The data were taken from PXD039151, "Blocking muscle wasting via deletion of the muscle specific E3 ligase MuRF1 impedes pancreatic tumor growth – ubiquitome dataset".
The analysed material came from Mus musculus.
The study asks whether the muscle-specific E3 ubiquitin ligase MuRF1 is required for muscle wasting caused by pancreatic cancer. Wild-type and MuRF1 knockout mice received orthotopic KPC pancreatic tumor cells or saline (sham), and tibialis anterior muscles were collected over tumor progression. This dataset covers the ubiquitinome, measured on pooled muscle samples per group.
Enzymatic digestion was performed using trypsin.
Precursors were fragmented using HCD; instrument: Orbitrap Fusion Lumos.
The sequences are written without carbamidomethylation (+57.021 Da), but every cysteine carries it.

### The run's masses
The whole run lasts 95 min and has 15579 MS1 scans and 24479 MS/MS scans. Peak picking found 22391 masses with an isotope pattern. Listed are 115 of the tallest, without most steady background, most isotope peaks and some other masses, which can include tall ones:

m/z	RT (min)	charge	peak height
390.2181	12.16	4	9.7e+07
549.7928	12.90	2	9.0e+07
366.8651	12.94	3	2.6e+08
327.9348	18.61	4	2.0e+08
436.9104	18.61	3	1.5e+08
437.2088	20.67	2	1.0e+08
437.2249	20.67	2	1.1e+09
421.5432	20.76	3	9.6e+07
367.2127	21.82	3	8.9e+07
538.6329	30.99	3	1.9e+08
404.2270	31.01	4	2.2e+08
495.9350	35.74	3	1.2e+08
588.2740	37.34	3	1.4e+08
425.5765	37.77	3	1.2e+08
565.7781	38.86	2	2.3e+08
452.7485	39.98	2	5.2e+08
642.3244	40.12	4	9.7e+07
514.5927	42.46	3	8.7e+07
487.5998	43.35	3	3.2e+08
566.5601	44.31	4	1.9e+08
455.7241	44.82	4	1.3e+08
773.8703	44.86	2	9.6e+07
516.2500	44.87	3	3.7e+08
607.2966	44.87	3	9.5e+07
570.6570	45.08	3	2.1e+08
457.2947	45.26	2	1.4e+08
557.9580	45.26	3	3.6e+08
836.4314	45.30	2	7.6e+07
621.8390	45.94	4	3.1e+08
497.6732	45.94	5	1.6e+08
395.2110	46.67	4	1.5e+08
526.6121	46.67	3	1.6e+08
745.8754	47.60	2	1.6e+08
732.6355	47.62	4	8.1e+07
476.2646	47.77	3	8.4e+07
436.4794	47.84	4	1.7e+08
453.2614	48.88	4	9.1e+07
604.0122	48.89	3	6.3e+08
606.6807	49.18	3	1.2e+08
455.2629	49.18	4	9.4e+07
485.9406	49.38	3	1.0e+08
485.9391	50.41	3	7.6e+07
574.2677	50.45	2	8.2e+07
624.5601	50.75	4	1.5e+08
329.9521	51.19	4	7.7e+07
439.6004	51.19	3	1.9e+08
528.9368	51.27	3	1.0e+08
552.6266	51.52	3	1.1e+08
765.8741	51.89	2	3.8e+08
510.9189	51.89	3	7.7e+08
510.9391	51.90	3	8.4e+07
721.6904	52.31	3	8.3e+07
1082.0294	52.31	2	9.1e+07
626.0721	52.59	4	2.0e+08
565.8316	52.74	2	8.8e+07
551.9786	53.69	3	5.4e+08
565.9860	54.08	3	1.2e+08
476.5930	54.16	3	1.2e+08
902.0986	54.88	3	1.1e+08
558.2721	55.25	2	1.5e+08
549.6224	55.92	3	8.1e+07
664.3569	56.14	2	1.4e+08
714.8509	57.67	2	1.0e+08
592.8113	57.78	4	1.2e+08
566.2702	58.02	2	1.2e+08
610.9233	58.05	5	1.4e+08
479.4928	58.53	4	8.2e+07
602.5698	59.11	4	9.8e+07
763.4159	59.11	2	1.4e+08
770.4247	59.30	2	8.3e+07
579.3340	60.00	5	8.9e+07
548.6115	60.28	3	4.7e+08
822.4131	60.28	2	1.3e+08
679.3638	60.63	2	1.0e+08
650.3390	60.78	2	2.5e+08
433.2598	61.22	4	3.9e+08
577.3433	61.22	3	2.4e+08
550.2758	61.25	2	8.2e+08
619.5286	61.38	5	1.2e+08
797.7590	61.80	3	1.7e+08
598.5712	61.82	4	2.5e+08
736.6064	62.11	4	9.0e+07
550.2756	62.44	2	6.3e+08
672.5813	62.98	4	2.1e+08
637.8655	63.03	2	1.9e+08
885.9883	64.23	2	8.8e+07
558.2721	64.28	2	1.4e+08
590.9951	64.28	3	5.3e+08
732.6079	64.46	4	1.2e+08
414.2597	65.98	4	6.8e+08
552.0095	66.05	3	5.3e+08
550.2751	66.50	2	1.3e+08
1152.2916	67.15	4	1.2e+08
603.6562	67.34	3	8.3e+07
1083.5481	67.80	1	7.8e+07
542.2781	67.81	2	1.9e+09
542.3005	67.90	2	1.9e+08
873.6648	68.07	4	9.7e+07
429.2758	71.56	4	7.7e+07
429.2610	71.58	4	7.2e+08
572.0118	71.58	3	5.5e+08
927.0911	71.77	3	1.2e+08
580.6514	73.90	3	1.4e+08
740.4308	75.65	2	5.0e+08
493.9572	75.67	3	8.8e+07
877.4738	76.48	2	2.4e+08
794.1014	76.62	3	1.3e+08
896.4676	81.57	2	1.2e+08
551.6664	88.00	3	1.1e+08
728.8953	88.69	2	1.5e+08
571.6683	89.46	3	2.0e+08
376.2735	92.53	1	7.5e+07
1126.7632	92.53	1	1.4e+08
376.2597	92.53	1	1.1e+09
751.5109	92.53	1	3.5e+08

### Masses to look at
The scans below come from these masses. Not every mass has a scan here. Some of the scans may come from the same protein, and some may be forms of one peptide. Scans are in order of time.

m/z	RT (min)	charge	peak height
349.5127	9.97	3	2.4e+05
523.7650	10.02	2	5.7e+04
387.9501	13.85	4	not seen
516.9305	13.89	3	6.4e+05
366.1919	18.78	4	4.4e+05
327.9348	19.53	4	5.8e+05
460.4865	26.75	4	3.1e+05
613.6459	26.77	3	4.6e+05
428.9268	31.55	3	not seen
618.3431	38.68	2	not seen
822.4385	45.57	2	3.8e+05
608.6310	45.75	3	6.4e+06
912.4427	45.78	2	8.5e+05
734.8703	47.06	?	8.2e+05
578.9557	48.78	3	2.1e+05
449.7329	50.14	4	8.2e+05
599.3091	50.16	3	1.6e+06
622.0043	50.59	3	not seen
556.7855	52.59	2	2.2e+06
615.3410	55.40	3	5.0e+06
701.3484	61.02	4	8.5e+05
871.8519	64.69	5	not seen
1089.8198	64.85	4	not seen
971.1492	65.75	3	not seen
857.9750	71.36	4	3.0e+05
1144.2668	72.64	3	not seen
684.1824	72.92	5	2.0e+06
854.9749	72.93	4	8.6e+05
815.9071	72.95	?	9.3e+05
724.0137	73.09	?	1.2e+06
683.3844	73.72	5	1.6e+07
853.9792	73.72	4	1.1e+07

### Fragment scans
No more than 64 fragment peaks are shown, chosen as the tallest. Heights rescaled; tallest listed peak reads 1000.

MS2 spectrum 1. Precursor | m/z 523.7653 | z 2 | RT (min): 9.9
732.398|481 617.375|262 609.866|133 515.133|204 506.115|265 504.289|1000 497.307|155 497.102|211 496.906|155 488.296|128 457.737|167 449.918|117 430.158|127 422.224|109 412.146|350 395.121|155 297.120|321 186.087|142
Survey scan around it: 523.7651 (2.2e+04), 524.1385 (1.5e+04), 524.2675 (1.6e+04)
Annotation: 504.289 = y3 +SK[+114.0429]R, 617.375 = y4 +I, 732.398 = y5 +D, 430.158 = b4, 422.224 = y6-NH3^2, 297.120 = b3-H2O, 412.146 = b4-H2O, 186.087 = GQ internal
ID: EGQDISK[+114.0429]R, probability 0.90
Source protein: Titin (Ttn, A2ASS6)

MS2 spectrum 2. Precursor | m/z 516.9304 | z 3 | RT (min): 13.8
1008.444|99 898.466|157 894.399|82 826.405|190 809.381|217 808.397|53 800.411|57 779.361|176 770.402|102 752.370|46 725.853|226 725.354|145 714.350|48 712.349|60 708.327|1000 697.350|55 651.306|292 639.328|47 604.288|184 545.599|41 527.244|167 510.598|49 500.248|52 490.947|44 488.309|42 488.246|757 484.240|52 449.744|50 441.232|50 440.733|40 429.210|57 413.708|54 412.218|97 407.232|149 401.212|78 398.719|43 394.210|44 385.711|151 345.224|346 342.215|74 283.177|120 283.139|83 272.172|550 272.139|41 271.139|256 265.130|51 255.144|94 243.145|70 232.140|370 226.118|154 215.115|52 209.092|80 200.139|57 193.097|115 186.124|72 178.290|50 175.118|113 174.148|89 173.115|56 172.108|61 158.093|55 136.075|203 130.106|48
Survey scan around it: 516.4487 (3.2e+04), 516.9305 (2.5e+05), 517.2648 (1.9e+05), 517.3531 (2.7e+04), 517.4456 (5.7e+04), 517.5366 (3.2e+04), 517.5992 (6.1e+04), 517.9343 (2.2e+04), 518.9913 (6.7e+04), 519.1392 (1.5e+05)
Annotation: 175.118 = y1 +R, 272.172 = y2 +P, 401.212 = y3 +E, 488.246 = y4 +S, 651.306 = y5 +Y, 708.327 = y6 +G, 779.361 = y7 +A, 894.399 = y8 +D, 1008.444 = y9 +N, 604.288 = y11^2 +AK, 725.354 = y12^2 +K[+114.0429], 342.215 = b2 +VK[+114.0429], 770.402 = b6, 385.711 = b6^2, 898.466 = b8 +AG, 449.744 = b8^2, 158.093 = y1-NH3, 255.144 = y2-NH3, 412.218 = b7-H2O^2, 440.733 = b8-H2O^2, 441.232 = b8-NH3^2, 200.139 = AK internal, 243.145 = KN internal, 429.210 = AKND internal, 136.075 = Imm-Y, 725.853 = y12^2 13C
ID: VK[+114.0429]AKNDAGYSEPR, probability 0.99
Source protein: Titin (Ttn, A2ASS6)

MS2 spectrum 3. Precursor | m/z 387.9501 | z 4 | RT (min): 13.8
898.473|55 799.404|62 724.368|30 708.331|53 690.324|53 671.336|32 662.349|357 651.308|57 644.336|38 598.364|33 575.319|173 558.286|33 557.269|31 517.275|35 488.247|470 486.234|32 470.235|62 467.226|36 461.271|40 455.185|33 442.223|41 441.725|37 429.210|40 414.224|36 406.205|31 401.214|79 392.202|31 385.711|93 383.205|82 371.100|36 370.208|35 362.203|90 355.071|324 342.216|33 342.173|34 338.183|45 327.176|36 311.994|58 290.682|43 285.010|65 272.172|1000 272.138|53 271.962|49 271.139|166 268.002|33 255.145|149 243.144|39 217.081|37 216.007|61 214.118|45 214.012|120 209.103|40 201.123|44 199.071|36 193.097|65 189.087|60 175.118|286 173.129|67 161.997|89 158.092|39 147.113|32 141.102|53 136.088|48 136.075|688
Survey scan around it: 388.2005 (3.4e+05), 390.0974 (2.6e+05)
Same neutral mass as scan 2, in a different charge state and at about the same time. The peaks in common include that scan's b6^2, b8, y1, y2, y3, y4, y5 and y6.
Annotation: 175.118 = y1 +R, 272.172 = y2 +P, 401.214 = y3 +E, 488.247 = y4 +S, 651.308 = y5 +Y, 708.331 = y6 +G, 342.216 = b2 +VK[+114.0429], 385.711 = b6^2, 898.473 = b8 +AG, 158.092 = y1-NH3, 255.145 = y2-NH3, 383.205 = y3-H2O, 470.235 = y4-H2O, 690.324 = y6-H2O, 189.087 = SE-CO internal, 199.071 = SE-H2O internal, 217.081 = SE internal, 243.144 = KN internal, 429.210 = AKND internal, 136.075 = Imm-Y
ID: VK[+114.0429]AKNDAGYSEPR, probability 0.80; VKAK[+114.0429]NDAGYSEPR, probability 0.15
The site of the modification is ambiguous.
Source protein: Titin (Ttn, A2ASS6)

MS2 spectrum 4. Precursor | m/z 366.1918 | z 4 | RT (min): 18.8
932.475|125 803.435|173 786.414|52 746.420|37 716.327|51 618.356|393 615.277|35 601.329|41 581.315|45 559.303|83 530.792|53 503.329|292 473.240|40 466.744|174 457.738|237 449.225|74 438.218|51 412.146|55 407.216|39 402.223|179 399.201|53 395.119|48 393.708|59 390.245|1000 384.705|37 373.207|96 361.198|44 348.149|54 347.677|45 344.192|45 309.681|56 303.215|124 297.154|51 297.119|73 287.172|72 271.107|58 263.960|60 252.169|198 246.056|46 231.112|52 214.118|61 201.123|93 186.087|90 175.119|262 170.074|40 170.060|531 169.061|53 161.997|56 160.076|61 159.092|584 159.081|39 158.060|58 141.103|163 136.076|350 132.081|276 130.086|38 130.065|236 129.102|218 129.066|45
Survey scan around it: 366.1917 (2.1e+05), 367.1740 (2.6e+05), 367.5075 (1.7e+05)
Annotation: 175.119 = y1 +R, 303.215 = y2 +K, 390.245 = y3 +S, 503.329 = y4 +I, 252.169 = y4^2, 618.356 = y5 +D, 309.681 = y5^2, 746.420 = y6 +Q, 803.435 = y7 +G, 402.223 = y7^2, 932.475 = y8 +E, 466.744 = y8^2, 716.327 = b5, 601.329 = y5-NH3, 786.414 = y7-NH3, 393.708 = y7-NH3^2, 457.738 = y8-H2O^2, 186.087 = GQ internal, 201.123 = IS internal, 344.192 = TK[+114.0429] internal, 159.092 = Imm-W
ID: WTK[+114.0429]EGQDISKR, probability 0.99
Source protein: Titin (Ttn, A2ASS6)

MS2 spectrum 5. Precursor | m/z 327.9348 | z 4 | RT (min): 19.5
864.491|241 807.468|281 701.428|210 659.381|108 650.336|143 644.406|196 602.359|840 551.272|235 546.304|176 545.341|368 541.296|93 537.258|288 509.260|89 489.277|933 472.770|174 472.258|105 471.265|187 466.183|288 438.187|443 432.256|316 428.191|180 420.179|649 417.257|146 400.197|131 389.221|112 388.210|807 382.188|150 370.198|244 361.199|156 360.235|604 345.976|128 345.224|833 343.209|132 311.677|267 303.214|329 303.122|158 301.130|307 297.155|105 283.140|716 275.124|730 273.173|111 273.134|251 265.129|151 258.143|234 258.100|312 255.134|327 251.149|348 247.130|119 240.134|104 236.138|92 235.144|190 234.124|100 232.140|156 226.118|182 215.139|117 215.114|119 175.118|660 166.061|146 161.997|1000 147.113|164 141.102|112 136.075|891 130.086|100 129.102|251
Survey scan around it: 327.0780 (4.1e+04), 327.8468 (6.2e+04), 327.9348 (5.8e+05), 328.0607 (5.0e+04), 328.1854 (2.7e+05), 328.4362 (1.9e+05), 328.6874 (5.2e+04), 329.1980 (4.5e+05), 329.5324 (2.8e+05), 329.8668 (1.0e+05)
Annotation: 175.118 = y1 +R, 417.257 = y2 +K[+114.0429], 546.304 = y3 +E, 659.381 = y4 +I, 251.149 = b2 +IH, 388.210 = b3 +H, 551.272 = b4 +Y, 650.336 = b5 +V, 370.198 = b3-H2O, 136.075 = Imm-Y
ID: IHHYVIEK[+114.0429]R, probability 0.99
Source protein: Titin (Ttn, A2ASS6)

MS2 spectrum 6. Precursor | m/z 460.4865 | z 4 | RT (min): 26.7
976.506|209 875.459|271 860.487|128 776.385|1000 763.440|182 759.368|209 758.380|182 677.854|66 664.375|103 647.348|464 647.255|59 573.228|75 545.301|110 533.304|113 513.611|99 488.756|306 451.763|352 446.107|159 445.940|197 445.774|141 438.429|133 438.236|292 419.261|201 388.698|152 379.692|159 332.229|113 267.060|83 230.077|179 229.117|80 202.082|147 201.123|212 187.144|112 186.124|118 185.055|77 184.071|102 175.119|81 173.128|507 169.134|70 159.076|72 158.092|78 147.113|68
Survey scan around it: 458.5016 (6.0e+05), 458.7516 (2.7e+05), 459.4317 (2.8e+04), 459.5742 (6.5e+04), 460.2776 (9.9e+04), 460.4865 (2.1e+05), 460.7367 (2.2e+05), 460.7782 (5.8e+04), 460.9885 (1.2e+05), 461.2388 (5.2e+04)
Annotation: 147.113 = y1 +K, 332.229 = y3 +GK, 419.261 = y4 +S, 533.304 = y5 +N, 647.348 = y6 +N, 776.385 = y7 +E, 388.698 = y7^2, 875.459 = y8 +V, 438.236 = y8^2, 976.506 = y9 +T, 488.756 = y9^2, 545.301 = y10^2 +L, 513.611 = y14^3, 230.077 = b2 +ND, 758.380 = y7-H2O, 759.368 = y7-NH3, 379.692 = y7-H2O^2, 202.082 = a2, 173.128 = TV-CO internal, 186.124 = GK internal, 201.123 = TV internal, 229.117 = VE internal
ID: NDAGKYTLTVENNSGKK, probability 0.99
Source protein: Titin (Ttn, A2ASS6)

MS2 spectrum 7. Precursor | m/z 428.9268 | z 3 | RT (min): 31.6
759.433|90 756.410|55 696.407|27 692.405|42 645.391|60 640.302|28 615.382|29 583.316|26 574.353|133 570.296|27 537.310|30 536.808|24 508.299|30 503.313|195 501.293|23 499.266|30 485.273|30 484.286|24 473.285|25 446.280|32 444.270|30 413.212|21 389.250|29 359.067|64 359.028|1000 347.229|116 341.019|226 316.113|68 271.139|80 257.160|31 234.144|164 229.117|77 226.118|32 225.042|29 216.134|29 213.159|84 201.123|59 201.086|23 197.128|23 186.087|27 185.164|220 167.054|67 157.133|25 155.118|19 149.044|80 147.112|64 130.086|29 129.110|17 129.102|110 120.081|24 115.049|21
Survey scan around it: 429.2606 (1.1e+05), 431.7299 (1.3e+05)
Annotation: 147.112 = y1 +K, 234.144 = y2 +S, 347.229 = y3 +I, 503.313 = y5 +GV, 574.353 = y6 +A, 645.391 = y7 +A, 759.433 = y8 +N, 501.293 = y9^2 +K[+114.0429], 536.808 = y10^2 +A, 213.159 = b2 +VL, 129.102 = y1-H2O, 130.086 = y1-NH3, 216.134 = y2-H2O, 185.164 = a2, 537.310 = y10^2 13C
ID: VLAK[+114.0429]NAAGVISK, probability 0.99
Source protein: Titin (Ttn, A2ASS6)

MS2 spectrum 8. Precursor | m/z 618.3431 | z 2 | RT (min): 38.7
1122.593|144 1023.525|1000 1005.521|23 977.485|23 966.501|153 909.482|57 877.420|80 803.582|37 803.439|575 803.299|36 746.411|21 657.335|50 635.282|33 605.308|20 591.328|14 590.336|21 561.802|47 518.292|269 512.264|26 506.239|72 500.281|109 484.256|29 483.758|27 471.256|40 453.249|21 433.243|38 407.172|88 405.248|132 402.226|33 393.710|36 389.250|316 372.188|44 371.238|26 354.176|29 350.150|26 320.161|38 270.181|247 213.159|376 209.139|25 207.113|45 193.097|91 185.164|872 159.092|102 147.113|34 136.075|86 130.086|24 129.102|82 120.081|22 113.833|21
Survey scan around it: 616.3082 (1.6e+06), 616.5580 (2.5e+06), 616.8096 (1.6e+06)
Annotation: 147.113 = y1 +K, 389.250 = y2 +K[+114.0429], 518.292 = y3 +E, 803.439 = y5 +WV, 402.226 = y5^2, 966.501 = y6 +Y, 483.758 = y6^2, 1023.525 = y7 +G, 512.264 = y7^2, 1122.593 = y8 +V, 561.802 = y8^2, 213.159 = b2 +IV, 270.181 = b3 +G, 433.243 = b4 +Y, 129.102 = y1-H2O, 130.086 = y1-NH3, 371.238 = y2-H2O, 500.281 = y3-H2O, 393.710 = y5-NH3^2, 1005.521 = y7-H2O, 185.164 = a2, 405.248 = a4, 320.161 = VGY internal, 350.150 = YW internal, 354.176 = EK[+114.0429]-H2O internal, 372.188 = EK[+114.0429] internal, 407.172 = GYW internal, 471.256 = VEK[+114.0429] internal, 506.239 = VGYW internal, 657.335 = WVEK[+114.0429] internal, 136.075 = Imm-Y, 159.092 = Imm-W, 484.256 = y6^2 13C
ID: IVGYWVEK[+114.0429]K, probability 0.99
Source protein: Titin (Ttn, A2ASS6)

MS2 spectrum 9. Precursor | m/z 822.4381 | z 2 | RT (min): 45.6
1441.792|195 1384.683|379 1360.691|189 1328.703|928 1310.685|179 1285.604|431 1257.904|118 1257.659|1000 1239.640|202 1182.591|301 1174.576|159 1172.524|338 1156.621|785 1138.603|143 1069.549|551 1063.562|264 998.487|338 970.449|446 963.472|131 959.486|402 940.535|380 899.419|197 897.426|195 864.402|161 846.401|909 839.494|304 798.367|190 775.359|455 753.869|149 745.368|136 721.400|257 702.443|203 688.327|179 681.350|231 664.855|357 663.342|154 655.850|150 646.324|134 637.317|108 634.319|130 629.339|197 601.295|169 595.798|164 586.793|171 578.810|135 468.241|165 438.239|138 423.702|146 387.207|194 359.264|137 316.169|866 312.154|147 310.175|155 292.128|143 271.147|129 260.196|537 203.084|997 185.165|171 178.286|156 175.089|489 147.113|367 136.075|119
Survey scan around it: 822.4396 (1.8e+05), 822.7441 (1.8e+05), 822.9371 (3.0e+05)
Annotation: 147.113 = y1 +K, 260.196 = y2 +I, 359.264 = y3 +V, 702.443 = y6 +TEL, 839.494 = y7 +H, 940.535 = y8 +T, 1156.621 = y10 +SE, 578.810 = y10^2, 1257.659 = y11 +T, 629.339 = y11^2, 1328.703 = y12 +A, 664.855 = y12^2, 1441.792 = y13 +I, 721.400 = y13^2, 203.084 = b2 +AM, 316.169 = b3 +I, 387.207 = b4 +A, 1172.524 = b11, 1285.604 = b12 +L, 1384.683 = b13 +V, 1138.603 = y10-H2O, 1239.640 = y11-H2O, 1310.685 = y12-H2O, 655.850 = y12-H2O^2, 175.089 = a2
ID: AMIATSETHTELVIK, probability 0.99
Source protein: Titin (Ttn, A2ASS6)

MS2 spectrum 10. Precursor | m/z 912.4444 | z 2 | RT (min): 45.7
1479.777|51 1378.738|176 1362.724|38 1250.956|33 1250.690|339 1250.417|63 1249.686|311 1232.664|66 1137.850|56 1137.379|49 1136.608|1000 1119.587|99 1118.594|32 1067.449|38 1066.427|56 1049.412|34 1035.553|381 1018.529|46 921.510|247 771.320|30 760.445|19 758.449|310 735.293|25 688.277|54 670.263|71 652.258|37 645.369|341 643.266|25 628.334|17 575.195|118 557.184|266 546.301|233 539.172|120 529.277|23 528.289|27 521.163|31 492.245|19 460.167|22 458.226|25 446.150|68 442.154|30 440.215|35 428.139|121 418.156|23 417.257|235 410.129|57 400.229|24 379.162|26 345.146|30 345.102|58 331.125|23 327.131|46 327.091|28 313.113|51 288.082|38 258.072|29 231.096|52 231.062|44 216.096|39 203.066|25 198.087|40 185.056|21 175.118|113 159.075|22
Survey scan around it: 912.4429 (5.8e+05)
Annotation: 175.118 = y1 +R, 417.257 = y2 +K[+114.0429], 546.301 = y3 +E, 645.369 = y4 +V, 758.449 = y5 +I, 921.510 = y6 +Y, 1035.553 = y7 +N, 1136.608 = y8 +T, 1249.686 = y9 +I, 1378.738 = y10 +E, 1479.777 = y11 +T, 231.062 = b2 +DD, 288.082 = b3 +G, 345.102 = b4 +G, 446.150 = b5 +T, 575.195 = b6 +E, 688.277 = b7 +I, 1066.427 = b10 +TNY, 400.229 = y2-NH3, 528.289 = y3-H2O, 529.277 = y3-NH3, 628.334 = y4-NH3, 1018.529 = y7-NH3, 1118.594 = y8-H2O, 1119.587 = y8-NH3, 1232.664 = y9-NH3, 327.091 = b4-H2O, 428.139 = b5-H2O, 557.184 = b6-H2O, 670.263 = b7-H2O, 771.320 = b8-H2O, 1049.412 = b10-NH3, 203.066 = a2, 418.156 = a5, 159.075 = GT internal, 198.087 = TN-H2O internal, 216.096 = TN internal, 231.096 = TE internal, 331.125 = DGGT internal, 379.162 = TNY internal, 458.226 = EITN internal, 492.245 = ITNY internal, 1250.690 = y9 13C
ID: DDGGTEITNYIVEK[+114.0429]R, probability 0.99
Source protein: Titin (Ttn, A2ASS6)

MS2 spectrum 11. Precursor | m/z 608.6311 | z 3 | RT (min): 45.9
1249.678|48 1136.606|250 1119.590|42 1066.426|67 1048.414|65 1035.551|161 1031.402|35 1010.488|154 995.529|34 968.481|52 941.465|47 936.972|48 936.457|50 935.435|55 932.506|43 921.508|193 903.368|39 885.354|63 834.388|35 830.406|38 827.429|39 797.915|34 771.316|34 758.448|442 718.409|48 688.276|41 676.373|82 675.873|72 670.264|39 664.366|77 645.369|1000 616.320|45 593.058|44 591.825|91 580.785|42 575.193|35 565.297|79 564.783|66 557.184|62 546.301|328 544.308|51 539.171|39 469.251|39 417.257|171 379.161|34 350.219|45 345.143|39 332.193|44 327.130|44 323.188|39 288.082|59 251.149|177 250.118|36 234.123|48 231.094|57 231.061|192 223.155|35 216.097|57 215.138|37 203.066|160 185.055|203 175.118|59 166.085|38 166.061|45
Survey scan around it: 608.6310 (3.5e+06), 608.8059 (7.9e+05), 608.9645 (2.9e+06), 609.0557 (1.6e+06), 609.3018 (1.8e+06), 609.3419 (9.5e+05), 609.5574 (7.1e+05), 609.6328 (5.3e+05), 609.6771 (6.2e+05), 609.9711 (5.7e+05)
The same neutral mass as scan 10, at another charge and at about the same time. Recurring here: that scan's y2, y3, y4, y5, y6, y7, y8 and y9.
Annotation: 175.118 = y1 +R, 417.257 = y2 +K[+114.0429], 546.301 = y3 +E, 645.369 = y4 +V, 323.188 = y4^2, 758.448 = y5 +I, 921.508 = y6 +Y, 1035.551 = y7 +N, 1136.606 = y8 +T, 1249.678 = y9 +I, 231.061 = b2 +DD, 288.082 = b3 +G, 575.193 = b6 +GTE, 688.276 = b7 +I, 903.368 = b9 +TN, 1066.426 = b10 +Y, 1119.590 = y8-NH3, 557.184 = b6-H2O, 670.264 = b7-H2O, 771.316 = b8-H2O, 885.354 = b9-H2O, 1048.414 = b10-H2O, 203.066 = a2, 215.138 = IT internal, 216.097 = TN internal, 379.161 = TNY internal
ID: DDGGTEITNYIVEK[+114.0429]R, probability 0.99
Source protein: Titin (Ttn, A2ASS6)

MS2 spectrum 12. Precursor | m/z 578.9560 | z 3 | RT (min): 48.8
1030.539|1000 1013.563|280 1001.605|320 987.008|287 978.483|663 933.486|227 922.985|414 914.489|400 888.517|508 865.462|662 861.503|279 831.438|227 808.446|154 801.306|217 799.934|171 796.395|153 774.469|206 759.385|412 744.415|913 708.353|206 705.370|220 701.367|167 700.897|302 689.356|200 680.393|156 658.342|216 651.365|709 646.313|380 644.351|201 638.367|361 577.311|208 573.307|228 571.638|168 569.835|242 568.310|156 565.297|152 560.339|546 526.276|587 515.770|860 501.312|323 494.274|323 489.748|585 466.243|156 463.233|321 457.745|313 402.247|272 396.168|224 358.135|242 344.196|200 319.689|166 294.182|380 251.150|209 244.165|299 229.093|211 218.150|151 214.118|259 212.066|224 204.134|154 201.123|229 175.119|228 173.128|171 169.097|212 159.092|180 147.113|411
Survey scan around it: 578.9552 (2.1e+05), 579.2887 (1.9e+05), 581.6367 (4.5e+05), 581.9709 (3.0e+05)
Annotation: 147.113 = y1 +K, 463.233 = y4 +MGQ, 705.370 = y5 +K[+114.0429], 933.486 = y7 +DL, 1030.539 = y8 +P, 515.770 = y8^2, 689.356 = y11^2 +FTV, 229.093 = b2 +NN, 358.135 = b3 +E, 212.066 = b2-NH3, 568.310 = PDLK[+114.0429] internal
ID: NNEFTVPDLK[+114.0429]MGQK, probability 0.95
Source protein: Titin (Ttn, A2ASS6)

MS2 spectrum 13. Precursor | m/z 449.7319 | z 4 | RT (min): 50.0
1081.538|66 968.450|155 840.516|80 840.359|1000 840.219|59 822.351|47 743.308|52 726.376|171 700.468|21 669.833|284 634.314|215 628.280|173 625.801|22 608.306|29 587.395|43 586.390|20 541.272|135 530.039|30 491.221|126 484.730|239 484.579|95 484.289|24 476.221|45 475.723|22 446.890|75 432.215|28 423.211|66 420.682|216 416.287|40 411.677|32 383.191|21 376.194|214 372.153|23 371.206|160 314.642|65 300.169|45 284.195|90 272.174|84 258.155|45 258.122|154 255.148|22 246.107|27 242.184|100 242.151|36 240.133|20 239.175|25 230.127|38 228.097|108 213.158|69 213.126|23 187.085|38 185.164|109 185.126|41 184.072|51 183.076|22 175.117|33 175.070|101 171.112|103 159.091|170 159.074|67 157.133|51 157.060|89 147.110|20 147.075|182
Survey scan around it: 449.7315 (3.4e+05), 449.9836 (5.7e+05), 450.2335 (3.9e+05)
Annotation: 175.117 = y1 +R, 376.194 = y4 +GGS, 491.221 = y5 +D, 628.280 = y6 +H, 314.642 = y6^2, 743.308 = y7 +D, 372.153 = y7^2, 840.359 = y8 +P, 420.682 = y8^2, 968.450 = y9 +K, 484.730 = y9^2, 1081.538 = y10 +L, 541.272 = y10^2, 634.314 = y11^2 +W, 423.211 = y11^3, 669.833 = y12^2 +A, 446.890 = y12^3, 726.376 = y13^2 +L, 484.579 = y13^3, 175.070 = b2 +SS, 246.107 = b3 +A, 822.351 = y8-H2O, 411.677 = y8-H2O^2, 475.723 = y9-H2O^2, 476.221 = y9-NH3^2, 625.801 = y11-NH3^2, 157.060 = b2-H2O, 228.097 = b3-H2O, 147.075 = a2, 171.112 = AV internal, 185.164 = VL-CO internal, 213.158 = VL internal, 230.127 = AW-CO internal, 242.184 = LK internal, 258.122 = AW internal, 272.174 = WL-CO internal, 284.195 = AVL internal, 300.169 = WL internal, 371.206 = LAW internal, 484.289 = LAWL internal, 159.091 = Imm-W
ID: SSAVLAWLKPDHDGGSR, probability 0.99
Source protein: Titin (Ttn, A2ASS6)

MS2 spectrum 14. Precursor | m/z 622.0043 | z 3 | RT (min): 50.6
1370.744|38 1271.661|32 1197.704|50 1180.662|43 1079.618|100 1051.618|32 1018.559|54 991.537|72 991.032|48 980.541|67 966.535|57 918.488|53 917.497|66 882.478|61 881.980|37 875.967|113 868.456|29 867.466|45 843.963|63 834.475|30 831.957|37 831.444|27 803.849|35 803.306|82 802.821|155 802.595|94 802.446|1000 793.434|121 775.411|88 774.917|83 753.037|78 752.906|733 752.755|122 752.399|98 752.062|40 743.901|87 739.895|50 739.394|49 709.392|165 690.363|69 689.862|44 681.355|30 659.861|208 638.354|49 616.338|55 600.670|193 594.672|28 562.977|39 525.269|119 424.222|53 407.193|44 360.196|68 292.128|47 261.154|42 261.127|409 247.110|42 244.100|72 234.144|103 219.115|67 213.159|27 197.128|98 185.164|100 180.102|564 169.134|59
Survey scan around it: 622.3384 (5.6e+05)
Annotation: 234.144 = y2 +SK, 424.222 = y3 +W[+3.9949], 525.269 = y4 +T, 638.354 = y5 +I, 834.475 = y7 +PV, 1018.559 = y9 +PS, 616.338 = y11^2 +GR, 659.861 = y12^2 +S, 709.392 = y13^2 +V, 752.906 = y14^2 +S, 802.446 = y15^2 +V, 875.967 = y16^2 +M[+15.9949], 261.127 = b2 +LM[+15.9949], 360.196 = b3 +V, 690.363 = b7, 407.193 = y3-NH3, 743.901 = y14-H2O^2, 793.434 = y15-H2O^2, 843.963 = y16-CH4SO^2, 197.128 = b2-CH4SO, 966.535 = b10-CH4SO, 600.670 = prec-CH4SO^3, 185.164 = VI-CO internal, 213.159 = VI internal, 219.115 = M[+15.9949]V-CO internal, 247.110 = M[+15.9949]V internal, 292.128 = TW[+3.9949] internal
ID: LM[+15.9949]VSVSGRPSPVITW[+3.9949]SK, probability 0.90
Source protein: Titin (Ttn, A2ASS6)

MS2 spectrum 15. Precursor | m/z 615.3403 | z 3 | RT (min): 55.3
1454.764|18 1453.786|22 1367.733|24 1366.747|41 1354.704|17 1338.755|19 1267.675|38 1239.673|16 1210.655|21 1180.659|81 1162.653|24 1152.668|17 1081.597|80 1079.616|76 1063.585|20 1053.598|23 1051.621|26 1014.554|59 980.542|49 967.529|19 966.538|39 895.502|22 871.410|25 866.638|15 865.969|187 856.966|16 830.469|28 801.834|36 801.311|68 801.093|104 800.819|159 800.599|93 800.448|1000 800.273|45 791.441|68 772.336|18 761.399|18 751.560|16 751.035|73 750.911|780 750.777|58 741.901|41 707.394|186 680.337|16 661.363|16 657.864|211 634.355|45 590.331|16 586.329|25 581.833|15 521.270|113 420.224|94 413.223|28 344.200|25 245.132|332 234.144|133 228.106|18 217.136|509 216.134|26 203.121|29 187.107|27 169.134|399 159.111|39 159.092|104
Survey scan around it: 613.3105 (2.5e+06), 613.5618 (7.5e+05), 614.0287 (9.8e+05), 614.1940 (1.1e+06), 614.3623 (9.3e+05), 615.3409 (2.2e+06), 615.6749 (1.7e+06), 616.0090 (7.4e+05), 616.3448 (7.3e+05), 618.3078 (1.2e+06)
Annotation: 234.144 = y2 +SK, 420.224 = y3 +W, 521.270 = y4 +T, 634.355 = y5 +I, 657.864 = y12^2, 707.394 = y13^2 +V, 750.911 = y14^2 +S, 800.448 = y15^2 +V, 865.969 = y16^2 +M, 245.132 = b2 +LM, 344.200 = b3 +V, 1210.655 = b12, 216.134 = y2-H2O, 741.901 = y14-H2O^2, 791.441 = y15-H2O^2, 856.966 = y16-H2O^2, 413.223 = b4-H2O, 217.136 = a2, 159.111 = VS-CO internal, 187.107 = VS internal, 159.092 = Imm-W
ID: LMVSVSGRPSPVITWSK, probability 0.99
Source protein: Titin (Ttn, A2ASS6)

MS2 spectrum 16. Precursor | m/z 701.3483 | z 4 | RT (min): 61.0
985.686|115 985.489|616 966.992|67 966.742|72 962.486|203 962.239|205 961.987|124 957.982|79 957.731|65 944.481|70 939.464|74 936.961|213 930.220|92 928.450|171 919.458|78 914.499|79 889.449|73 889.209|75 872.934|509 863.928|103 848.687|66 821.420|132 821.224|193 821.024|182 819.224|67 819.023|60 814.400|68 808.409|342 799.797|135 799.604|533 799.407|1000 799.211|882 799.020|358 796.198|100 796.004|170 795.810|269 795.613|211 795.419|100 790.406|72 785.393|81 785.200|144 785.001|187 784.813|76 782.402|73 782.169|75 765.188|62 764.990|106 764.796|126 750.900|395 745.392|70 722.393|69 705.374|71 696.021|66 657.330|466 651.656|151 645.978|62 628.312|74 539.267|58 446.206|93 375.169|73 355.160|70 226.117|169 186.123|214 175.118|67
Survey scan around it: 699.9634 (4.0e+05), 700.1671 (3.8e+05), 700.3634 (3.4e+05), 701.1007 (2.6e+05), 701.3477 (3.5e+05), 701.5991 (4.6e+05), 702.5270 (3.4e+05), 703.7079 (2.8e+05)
Annotation: 175.118 = y1 +R, 722.393 = y12^2, 750.900 = y13^2 +G, 808.409 = y14^2 +D, 539.267 = y14^3, 872.934 = y15^2 +E, 936.961 = y16^2 +Q, 985.489 = y17^2 +P, 657.330 = y17^3, 375.169 = b3 +CTL, 446.206 = b4 +A, 799.407 = y14-H2O^2, 863.928 = y15-H2O^2, 928.450 = y16-NH3^2, 814.400 = b7-H2O, 355.160 = PQE internal
ID: CTLAWSLPQEDGGAEITHYIVERR via the M+1 peak, probability 0.90
Source protein: Titin (Ttn, A2ASS6)

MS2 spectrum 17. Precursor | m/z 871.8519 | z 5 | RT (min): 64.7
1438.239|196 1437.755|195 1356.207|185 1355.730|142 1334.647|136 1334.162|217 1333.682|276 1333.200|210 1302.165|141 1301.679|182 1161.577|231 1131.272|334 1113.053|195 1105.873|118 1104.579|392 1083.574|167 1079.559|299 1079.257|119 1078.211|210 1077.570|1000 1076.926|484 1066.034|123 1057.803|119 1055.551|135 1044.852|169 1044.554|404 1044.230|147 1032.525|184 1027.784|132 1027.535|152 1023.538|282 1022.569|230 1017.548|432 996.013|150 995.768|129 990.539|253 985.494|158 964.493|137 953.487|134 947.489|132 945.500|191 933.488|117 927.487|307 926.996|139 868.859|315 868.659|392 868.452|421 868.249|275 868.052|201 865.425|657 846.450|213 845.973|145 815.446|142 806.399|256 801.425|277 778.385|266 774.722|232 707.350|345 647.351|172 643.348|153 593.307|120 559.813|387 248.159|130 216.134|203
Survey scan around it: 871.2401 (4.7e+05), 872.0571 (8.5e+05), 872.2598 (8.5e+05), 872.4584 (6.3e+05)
Annotation: 593.307 = y5, 707.350 = y6 +N, 778.385 = y7 +A, 865.425 = y8 +S, 964.493 = y9 +V, 985.494 = y17^2, 1113.053 = y20^2 +PSA, 1161.577 = y21^2 +P, 774.722 = y21^3, 1333.200 = y24^2 +PFV, 1104.579 = y30^3, 945.500 = b9, 1044.554 = b10 +V, 845.973 = b16^2, 1017.548 = b19^2 +PFV, 1022.569 = b29^3, 1076.926 = b30^3 +Y, 1131.272 = b31^3 +Y, 643.348 = y6-CH4SO, 801.425 = y8-CH4SO, 927.487 = b9-H2O, 1027.535 = b10-NH3, 868.249 = prec-H2O^5, 868.452 = prec-NH3^5, 216.134 = SK internal, 647.351 = PIVAEH internal, 868.659 = prec-NH3^5 13C, 868.859 = prec-NH3^5 13C2
ID: FGVSKPLESVPIVAEHPFVPPSAPTRPEVYYVSANAM[+15.9949]SIR, probability 0.90
Source protein: Titin (Ttn, A2ASS6)

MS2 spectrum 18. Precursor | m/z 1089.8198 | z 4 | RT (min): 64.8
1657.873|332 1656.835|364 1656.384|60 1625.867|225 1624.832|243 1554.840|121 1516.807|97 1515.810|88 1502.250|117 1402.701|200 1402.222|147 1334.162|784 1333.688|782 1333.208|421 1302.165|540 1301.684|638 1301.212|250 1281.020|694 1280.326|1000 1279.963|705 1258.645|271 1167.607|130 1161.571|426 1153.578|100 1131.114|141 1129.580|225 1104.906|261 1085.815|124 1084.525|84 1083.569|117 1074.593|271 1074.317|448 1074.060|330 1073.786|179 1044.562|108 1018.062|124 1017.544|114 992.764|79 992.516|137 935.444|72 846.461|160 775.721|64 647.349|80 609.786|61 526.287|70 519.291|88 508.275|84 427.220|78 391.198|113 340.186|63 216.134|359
Annotation: none
ID: unassigned

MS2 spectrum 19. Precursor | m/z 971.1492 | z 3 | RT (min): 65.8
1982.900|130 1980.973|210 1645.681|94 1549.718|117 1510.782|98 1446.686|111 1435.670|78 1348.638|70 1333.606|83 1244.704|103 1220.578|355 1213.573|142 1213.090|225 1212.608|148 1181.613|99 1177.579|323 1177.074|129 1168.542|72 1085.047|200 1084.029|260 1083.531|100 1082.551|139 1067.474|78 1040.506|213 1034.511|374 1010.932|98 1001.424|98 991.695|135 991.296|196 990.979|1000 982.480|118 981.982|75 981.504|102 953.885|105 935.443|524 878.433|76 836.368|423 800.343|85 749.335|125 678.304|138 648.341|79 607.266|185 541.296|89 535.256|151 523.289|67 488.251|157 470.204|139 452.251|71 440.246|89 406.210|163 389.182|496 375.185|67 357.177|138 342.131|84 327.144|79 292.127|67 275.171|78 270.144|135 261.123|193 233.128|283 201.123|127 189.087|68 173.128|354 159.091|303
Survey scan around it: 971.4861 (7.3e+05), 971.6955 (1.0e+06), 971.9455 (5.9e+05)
Annotation: 275.171 = y2 +QK, 406.210 = y3 +M, 535.256 = y4 +E, 648.341 = y5 +I, 981.504 = y8 +GYL, 1082.551 = y9 +T, 1181.613 = y10 +V, 1510.782 = y14, 1980.973 = y18, 990.979 = y18^2, 1040.506 = y19^2 +V, 1084.029 = y20^2 +S, 1177.074 = y21^2 +W, 1212.608 = y22^2 +A, 189.087 = b2 +TS, 375.185 = b4 +VS, 389.182 = y3-NH3, 981.982 = y18-H2O^2, 982.480 = y18-NH3^2, 1168.542 = y21-NH3^2, 270.144 = b3-H2O, 357.177 = b4-H2O, 541.296 = b6-H2O, 173.128 = SL-CO internal, 201.123 = SL internal, 342.131 = PED internal, 159.091 = Imm-W, 1177.579 = y21^2 13C
ID: TSVSLAWSVPEDEGGSKVTGYLIEMQK, probability 0.99
Source protein: Titin (Ttn, A2ASS6)

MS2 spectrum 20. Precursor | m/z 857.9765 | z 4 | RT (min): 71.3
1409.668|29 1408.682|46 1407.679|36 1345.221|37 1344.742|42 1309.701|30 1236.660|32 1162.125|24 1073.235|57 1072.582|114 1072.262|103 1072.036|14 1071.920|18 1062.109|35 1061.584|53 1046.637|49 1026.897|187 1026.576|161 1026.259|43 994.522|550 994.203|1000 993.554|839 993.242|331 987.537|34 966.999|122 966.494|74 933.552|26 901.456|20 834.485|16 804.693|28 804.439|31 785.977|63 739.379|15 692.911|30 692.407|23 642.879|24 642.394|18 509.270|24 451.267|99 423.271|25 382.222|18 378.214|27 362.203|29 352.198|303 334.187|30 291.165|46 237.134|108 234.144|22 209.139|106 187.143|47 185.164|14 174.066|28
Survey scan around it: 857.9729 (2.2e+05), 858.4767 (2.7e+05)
Annotation: 234.144 = y2 +SK, 291.165 = y3 +G, 362.203 = y4 +A, 509.270 = y5 +F, 1408.682 = y13, 966.999 = y18^2, 993.554 = y28^3, 1026.576 = y29^3 +V, 1072.262 = y30^3 +H, 804.439 = y30^4, 352.198 = b3 +TIH, 451.267 = b4 +V, 642.879 = b12^2, 692.407 = b13^2 +V, 334.187 = b3-H2O, 187.143 = a2, 423.271 = a4, 382.222 = PAGR internal, 692.911 = b13^2 13C, 804.693 = y30^4 13C
ID: TIHVPAGRPIELVIPITGRP[+15.9949]PPTASWFFAGSK, probability 0.10; TIHVPAGRPIELVIPITGRPP[+15.9949]PTASWFFAGSK, probability 0.10; TIHVPAGRPIELVIPITGRPPP[+15.9949]TASWFFAGSK, probability 0.10; TIHVPAGRPIELVIPITGRPPPTASW[+15.9949]FFAGSK, probability 0.05
The site of the modification is ambiguous.
Source protein: Titin (Ttn, A2ASS6), if the peptide is right

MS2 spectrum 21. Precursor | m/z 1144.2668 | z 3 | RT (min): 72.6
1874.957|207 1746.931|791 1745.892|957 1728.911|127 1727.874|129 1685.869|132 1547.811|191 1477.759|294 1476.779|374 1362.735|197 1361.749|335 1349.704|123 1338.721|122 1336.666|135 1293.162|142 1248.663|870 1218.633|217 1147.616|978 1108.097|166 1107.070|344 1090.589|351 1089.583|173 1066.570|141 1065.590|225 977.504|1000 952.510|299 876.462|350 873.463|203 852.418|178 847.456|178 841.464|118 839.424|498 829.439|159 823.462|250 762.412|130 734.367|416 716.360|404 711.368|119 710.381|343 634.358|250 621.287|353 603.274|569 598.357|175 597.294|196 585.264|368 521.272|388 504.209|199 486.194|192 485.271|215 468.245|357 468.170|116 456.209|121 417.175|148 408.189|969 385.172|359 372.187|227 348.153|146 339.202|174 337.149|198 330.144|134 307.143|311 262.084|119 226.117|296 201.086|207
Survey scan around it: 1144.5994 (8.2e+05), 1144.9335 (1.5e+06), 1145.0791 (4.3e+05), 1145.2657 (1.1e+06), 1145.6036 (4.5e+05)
Annotation: 307.143 = y2 +CK, 408.189 = y3 +T, 521.272 = y4 +I, 634.358 = y5 +L, 762.412 = y6 +Q, 876.462 = y7 +N, 977.504 = y8 +T, 1090.589 = y9 +I, 1147.616 = y10 +G, 1248.663 = y11 +T, 1361.749 = y12 +L, 1476.779 = y13 +D, 1547.811 = y14 +A, 1745.892 = y16 +PT, 873.463 = y16^2, 1874.957 = y17 +E, 1107.070 = y20^2 +PQI, 201.086 = b2 +EA, 348.153 = b3 +F, 621.287 = b6 +SSV, 734.367 = b7 +I, 847.456 = b8 +I, 1089.583 = b9 +K[+114.0429], 1218.633 = b10 +E, 1685.869 = b14, 1727.874 = y16-H2O, 1728.911 = y16-NH3, 330.144 = b3-H2O, 417.175 = b4-H2O, 504.209 = b5-H2O, 603.274 = b6-H2O, 716.360 = b7-H2O, 829.439 = b8-H2O, 226.117 = PQ internal, 262.084 = TC internal, 339.202 = PQI internal, 372.187 = K[+114.0429]E internal, 385.172 = PTAD internal, 468.245 = EPQI internal, 485.271 = IK[+114.0429]E internal, 597.294 = K[+114.0429]EPQ internal, 598.357 = IIK[+114.0429]E internal
ID: EAFSSVIIK[+114.0429]EPQIEPTADLTGITNQLITCK, probability 0.99
Source protein: Titin (Ttn, A2ASS6)

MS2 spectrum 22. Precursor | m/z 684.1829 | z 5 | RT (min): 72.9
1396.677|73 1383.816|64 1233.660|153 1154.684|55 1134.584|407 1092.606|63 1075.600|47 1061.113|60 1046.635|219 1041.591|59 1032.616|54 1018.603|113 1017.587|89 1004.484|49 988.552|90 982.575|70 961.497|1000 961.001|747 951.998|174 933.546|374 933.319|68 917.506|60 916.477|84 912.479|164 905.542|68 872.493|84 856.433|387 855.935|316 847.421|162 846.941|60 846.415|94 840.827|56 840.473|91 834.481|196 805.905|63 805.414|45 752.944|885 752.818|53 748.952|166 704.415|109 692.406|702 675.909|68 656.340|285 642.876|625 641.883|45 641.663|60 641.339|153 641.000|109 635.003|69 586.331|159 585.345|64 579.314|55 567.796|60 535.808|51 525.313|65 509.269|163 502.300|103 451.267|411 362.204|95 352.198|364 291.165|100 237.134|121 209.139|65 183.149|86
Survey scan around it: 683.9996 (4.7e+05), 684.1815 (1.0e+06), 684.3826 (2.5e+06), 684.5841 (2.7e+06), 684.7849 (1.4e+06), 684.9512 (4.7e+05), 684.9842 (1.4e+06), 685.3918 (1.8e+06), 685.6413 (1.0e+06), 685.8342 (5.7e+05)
Annotation: 291.165 = y3 +GSK, 362.204 = y4 +A, 509.269 = y5 +F, 656.340 = y6 +F, 846.415 = y7 +W[+3.9949], 1004.484 = y9 +AS, 1396.677 = y13, 805.414 = y15^2 +GR, 855.935 = y16^2 +T, 912.479 = y17^2 +I, 961.001 = y18^2 +P, 641.000 = y18^3, 352.198 = b3 +TIH, 451.267 = b4 +V, 586.331 = b11^2, 642.876 = b12^2 +L, 1383.816 = b13 +V, 692.406 = b13^2, 748.952 = b14^2 +I, 847.421 = y16-NH3^2, 951.998 = y18-H2O^2, 209.139 = HV-CO internal, 237.134 = HV internal, 525.313 = PITGR internal, 641.339 = y18^3 13C, 856.433 = y16^2 13C, 961.497 = y18^2 13C
ID: TIHVPAGRPIELVIPITGRPPPTASW[+3.9949]FFAGSK, probability 0.90
Source protein: Titin (Ttn, A2ASS6)

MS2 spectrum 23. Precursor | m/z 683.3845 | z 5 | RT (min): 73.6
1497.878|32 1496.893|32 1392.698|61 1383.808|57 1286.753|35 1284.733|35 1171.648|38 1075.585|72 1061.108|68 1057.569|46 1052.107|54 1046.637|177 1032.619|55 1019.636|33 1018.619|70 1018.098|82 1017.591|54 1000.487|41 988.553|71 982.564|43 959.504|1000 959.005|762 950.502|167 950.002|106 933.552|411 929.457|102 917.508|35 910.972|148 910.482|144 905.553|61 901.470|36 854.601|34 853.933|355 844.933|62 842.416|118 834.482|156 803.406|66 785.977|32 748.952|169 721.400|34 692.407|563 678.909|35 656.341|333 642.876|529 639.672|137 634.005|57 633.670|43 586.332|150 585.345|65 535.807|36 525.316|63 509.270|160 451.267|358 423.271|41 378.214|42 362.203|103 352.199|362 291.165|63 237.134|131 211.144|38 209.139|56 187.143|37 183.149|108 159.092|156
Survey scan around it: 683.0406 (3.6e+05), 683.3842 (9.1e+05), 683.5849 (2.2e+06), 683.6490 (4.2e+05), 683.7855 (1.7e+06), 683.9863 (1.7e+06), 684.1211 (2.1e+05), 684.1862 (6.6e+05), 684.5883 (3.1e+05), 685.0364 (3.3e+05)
Relative to scan 22, this peptide measures about 3.99 Da lighter. Shared peaks include that scan's b12^2, b13, b13^2, b14^2, y3, y4, y5 and y6. Moved by the same mass, divided by the ion's charge: scan 22's y7 to 842.416, y9 to 1000.487, y13 to 1392.698, y15^2 to 803.406, y16^2 to 853.933.
Annotation: 291.165 = y3 +GSK, 362.203 = y4 +A, 509.270 = y5 +F, 656.341 = y6 +F, 842.416 = y7 +W, 929.457 = y8 +S, 1000.487 = y9 +A, 1392.698 = y13, 803.406 = y15^2 +GR, 853.933 = y16^2 +T, 910.482 = y17^2 +I, 959.005 = y18^2 +P, 639.672 = y18^3, 352.199 = b3 +TIH, 451.267 = b4 +V, 1171.648 = b11, 586.332 = b11^2, 1284.733 = b12 +L, 642.876 = b12^2, 1383.808 = b13 +V, 692.407 = b13^2, 1496.893 = b14 +I, 748.952 = b14^2, 844.933 = y16-H2O^2, 901.470 = y17-H2O^2, 950.002 = y18-H2O^2, 950.502 = y18-NH3^2, 187.143 = a2, 423.271 = a4, 183.149 = PI-CO internal, 209.139 = HV-CO internal, 211.144 = PI internal, 237.134 = HV internal, 525.316 = PITGR internal, 159.092 = Imm-W, 959.504 = y18^2 13C
ID: TIHVPAGRPIELVIPITGRPPPTASWFFAGSK, probability 0.99
Source protein: Titin (Ttn, A2ASS6)

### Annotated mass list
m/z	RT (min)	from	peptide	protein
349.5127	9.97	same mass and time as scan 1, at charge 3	EGQDISK[+114.0429]R	Ttn
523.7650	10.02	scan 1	EGQDISK[+114.0429]R	Ttn
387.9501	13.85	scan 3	VK[+114.0429]AKNDAGYSEPR (site uncertain)	Ttn
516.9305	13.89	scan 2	VK[+114.0429]AKNDAGYSEPR	Ttn
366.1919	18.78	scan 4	WTK[+114.0429]EGQDISKR	Ttn
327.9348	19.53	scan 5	IHHYVIEK[+114.0429]R	Ttn
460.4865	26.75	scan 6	NDAGKYTLTVENNSGKK	Ttn
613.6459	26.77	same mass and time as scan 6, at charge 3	NDAGKYTLTVENNSGKK	Ttn
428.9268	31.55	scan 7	VLAK[+114.0429]NAAGVISK	Ttn
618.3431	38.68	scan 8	IVGYWVEK[+114.0429]K	Ttn
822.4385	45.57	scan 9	AMIATSETHTELVIK	Ttn
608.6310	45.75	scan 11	DDGGTEITNYIVEK[+114.0429]R	Ttn
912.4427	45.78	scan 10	DDGGTEITNYIVEK[+114.0429]R	Ttn
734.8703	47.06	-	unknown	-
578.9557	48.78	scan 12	NNEFTVPDLK[+114.0429]MGQK	Ttn
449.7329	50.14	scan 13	SSAVLAWLKPDHDGGSR	Ttn
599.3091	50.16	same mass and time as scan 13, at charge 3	SSAVLAWLKPDHDGGSR	Ttn
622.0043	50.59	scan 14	LM[+15.9949]VSVSGRPSPVITW[+3.9949]SK	Ttn
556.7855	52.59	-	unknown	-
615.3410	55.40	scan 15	LMVSVSGRPSPVITWSK	Ttn
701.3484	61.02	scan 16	CTLAWSLPQEDGGAEITHYIVERR via the M+1 peak	Ttn
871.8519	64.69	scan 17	FGVSKPLESVPIVAEHPFVPPSAPTRPEVYYVSANAM[+15.9949]SIR	Ttn
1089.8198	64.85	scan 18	unknown	-
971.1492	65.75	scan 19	TSVSLAWSVPEDEGGSKVTGYLIEMQK	Ttn
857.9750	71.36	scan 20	TIHVPAGRPIELVIPITGRP[+15.9949]PPTASWFFAGSK (only a guess)	Ttn, if the peptide is right
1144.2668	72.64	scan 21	EAFSSVIIK[+114.0429]EPQIEPTADLTGITNQLITCK	Ttn
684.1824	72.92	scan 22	TIHVPAGRPIELVIPITGRPPPTASW[+3.9949]FFAGSK	Ttn
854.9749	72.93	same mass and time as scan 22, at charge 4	TIHVPAGRPIELVIPITGRPPPTASW[+3.9949]FFAGSK	Ttn
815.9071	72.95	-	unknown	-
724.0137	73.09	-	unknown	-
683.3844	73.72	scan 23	TIHVPAGRPIELVIPITGRPPPTASWFFAGSK	Ttn
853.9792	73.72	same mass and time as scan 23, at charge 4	TIHVPAGRPIELVIPITGRPPPTASWFFAGSK	Ttn

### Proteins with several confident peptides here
- Scans 1, 2, 3, 4, 5, 6, 7, 8, 9, 10, 11, 12, 13, 14, 15, 16, 17, 19, 21, 22 and 23: 17 peptides of Titin (Ttn, A2ASS6). These scans cover residues 30210-30226, 30269-30277, 30349-30365, 30407-30449, 30556-30570, 30610-30649, 30661-30669, 30805-30816, 30946-30969, 31188-31201, 31255-31271, 31536-31567, 31836-31862 and 31959-31984 of its 35213 residues. Scan 20 may belong here too.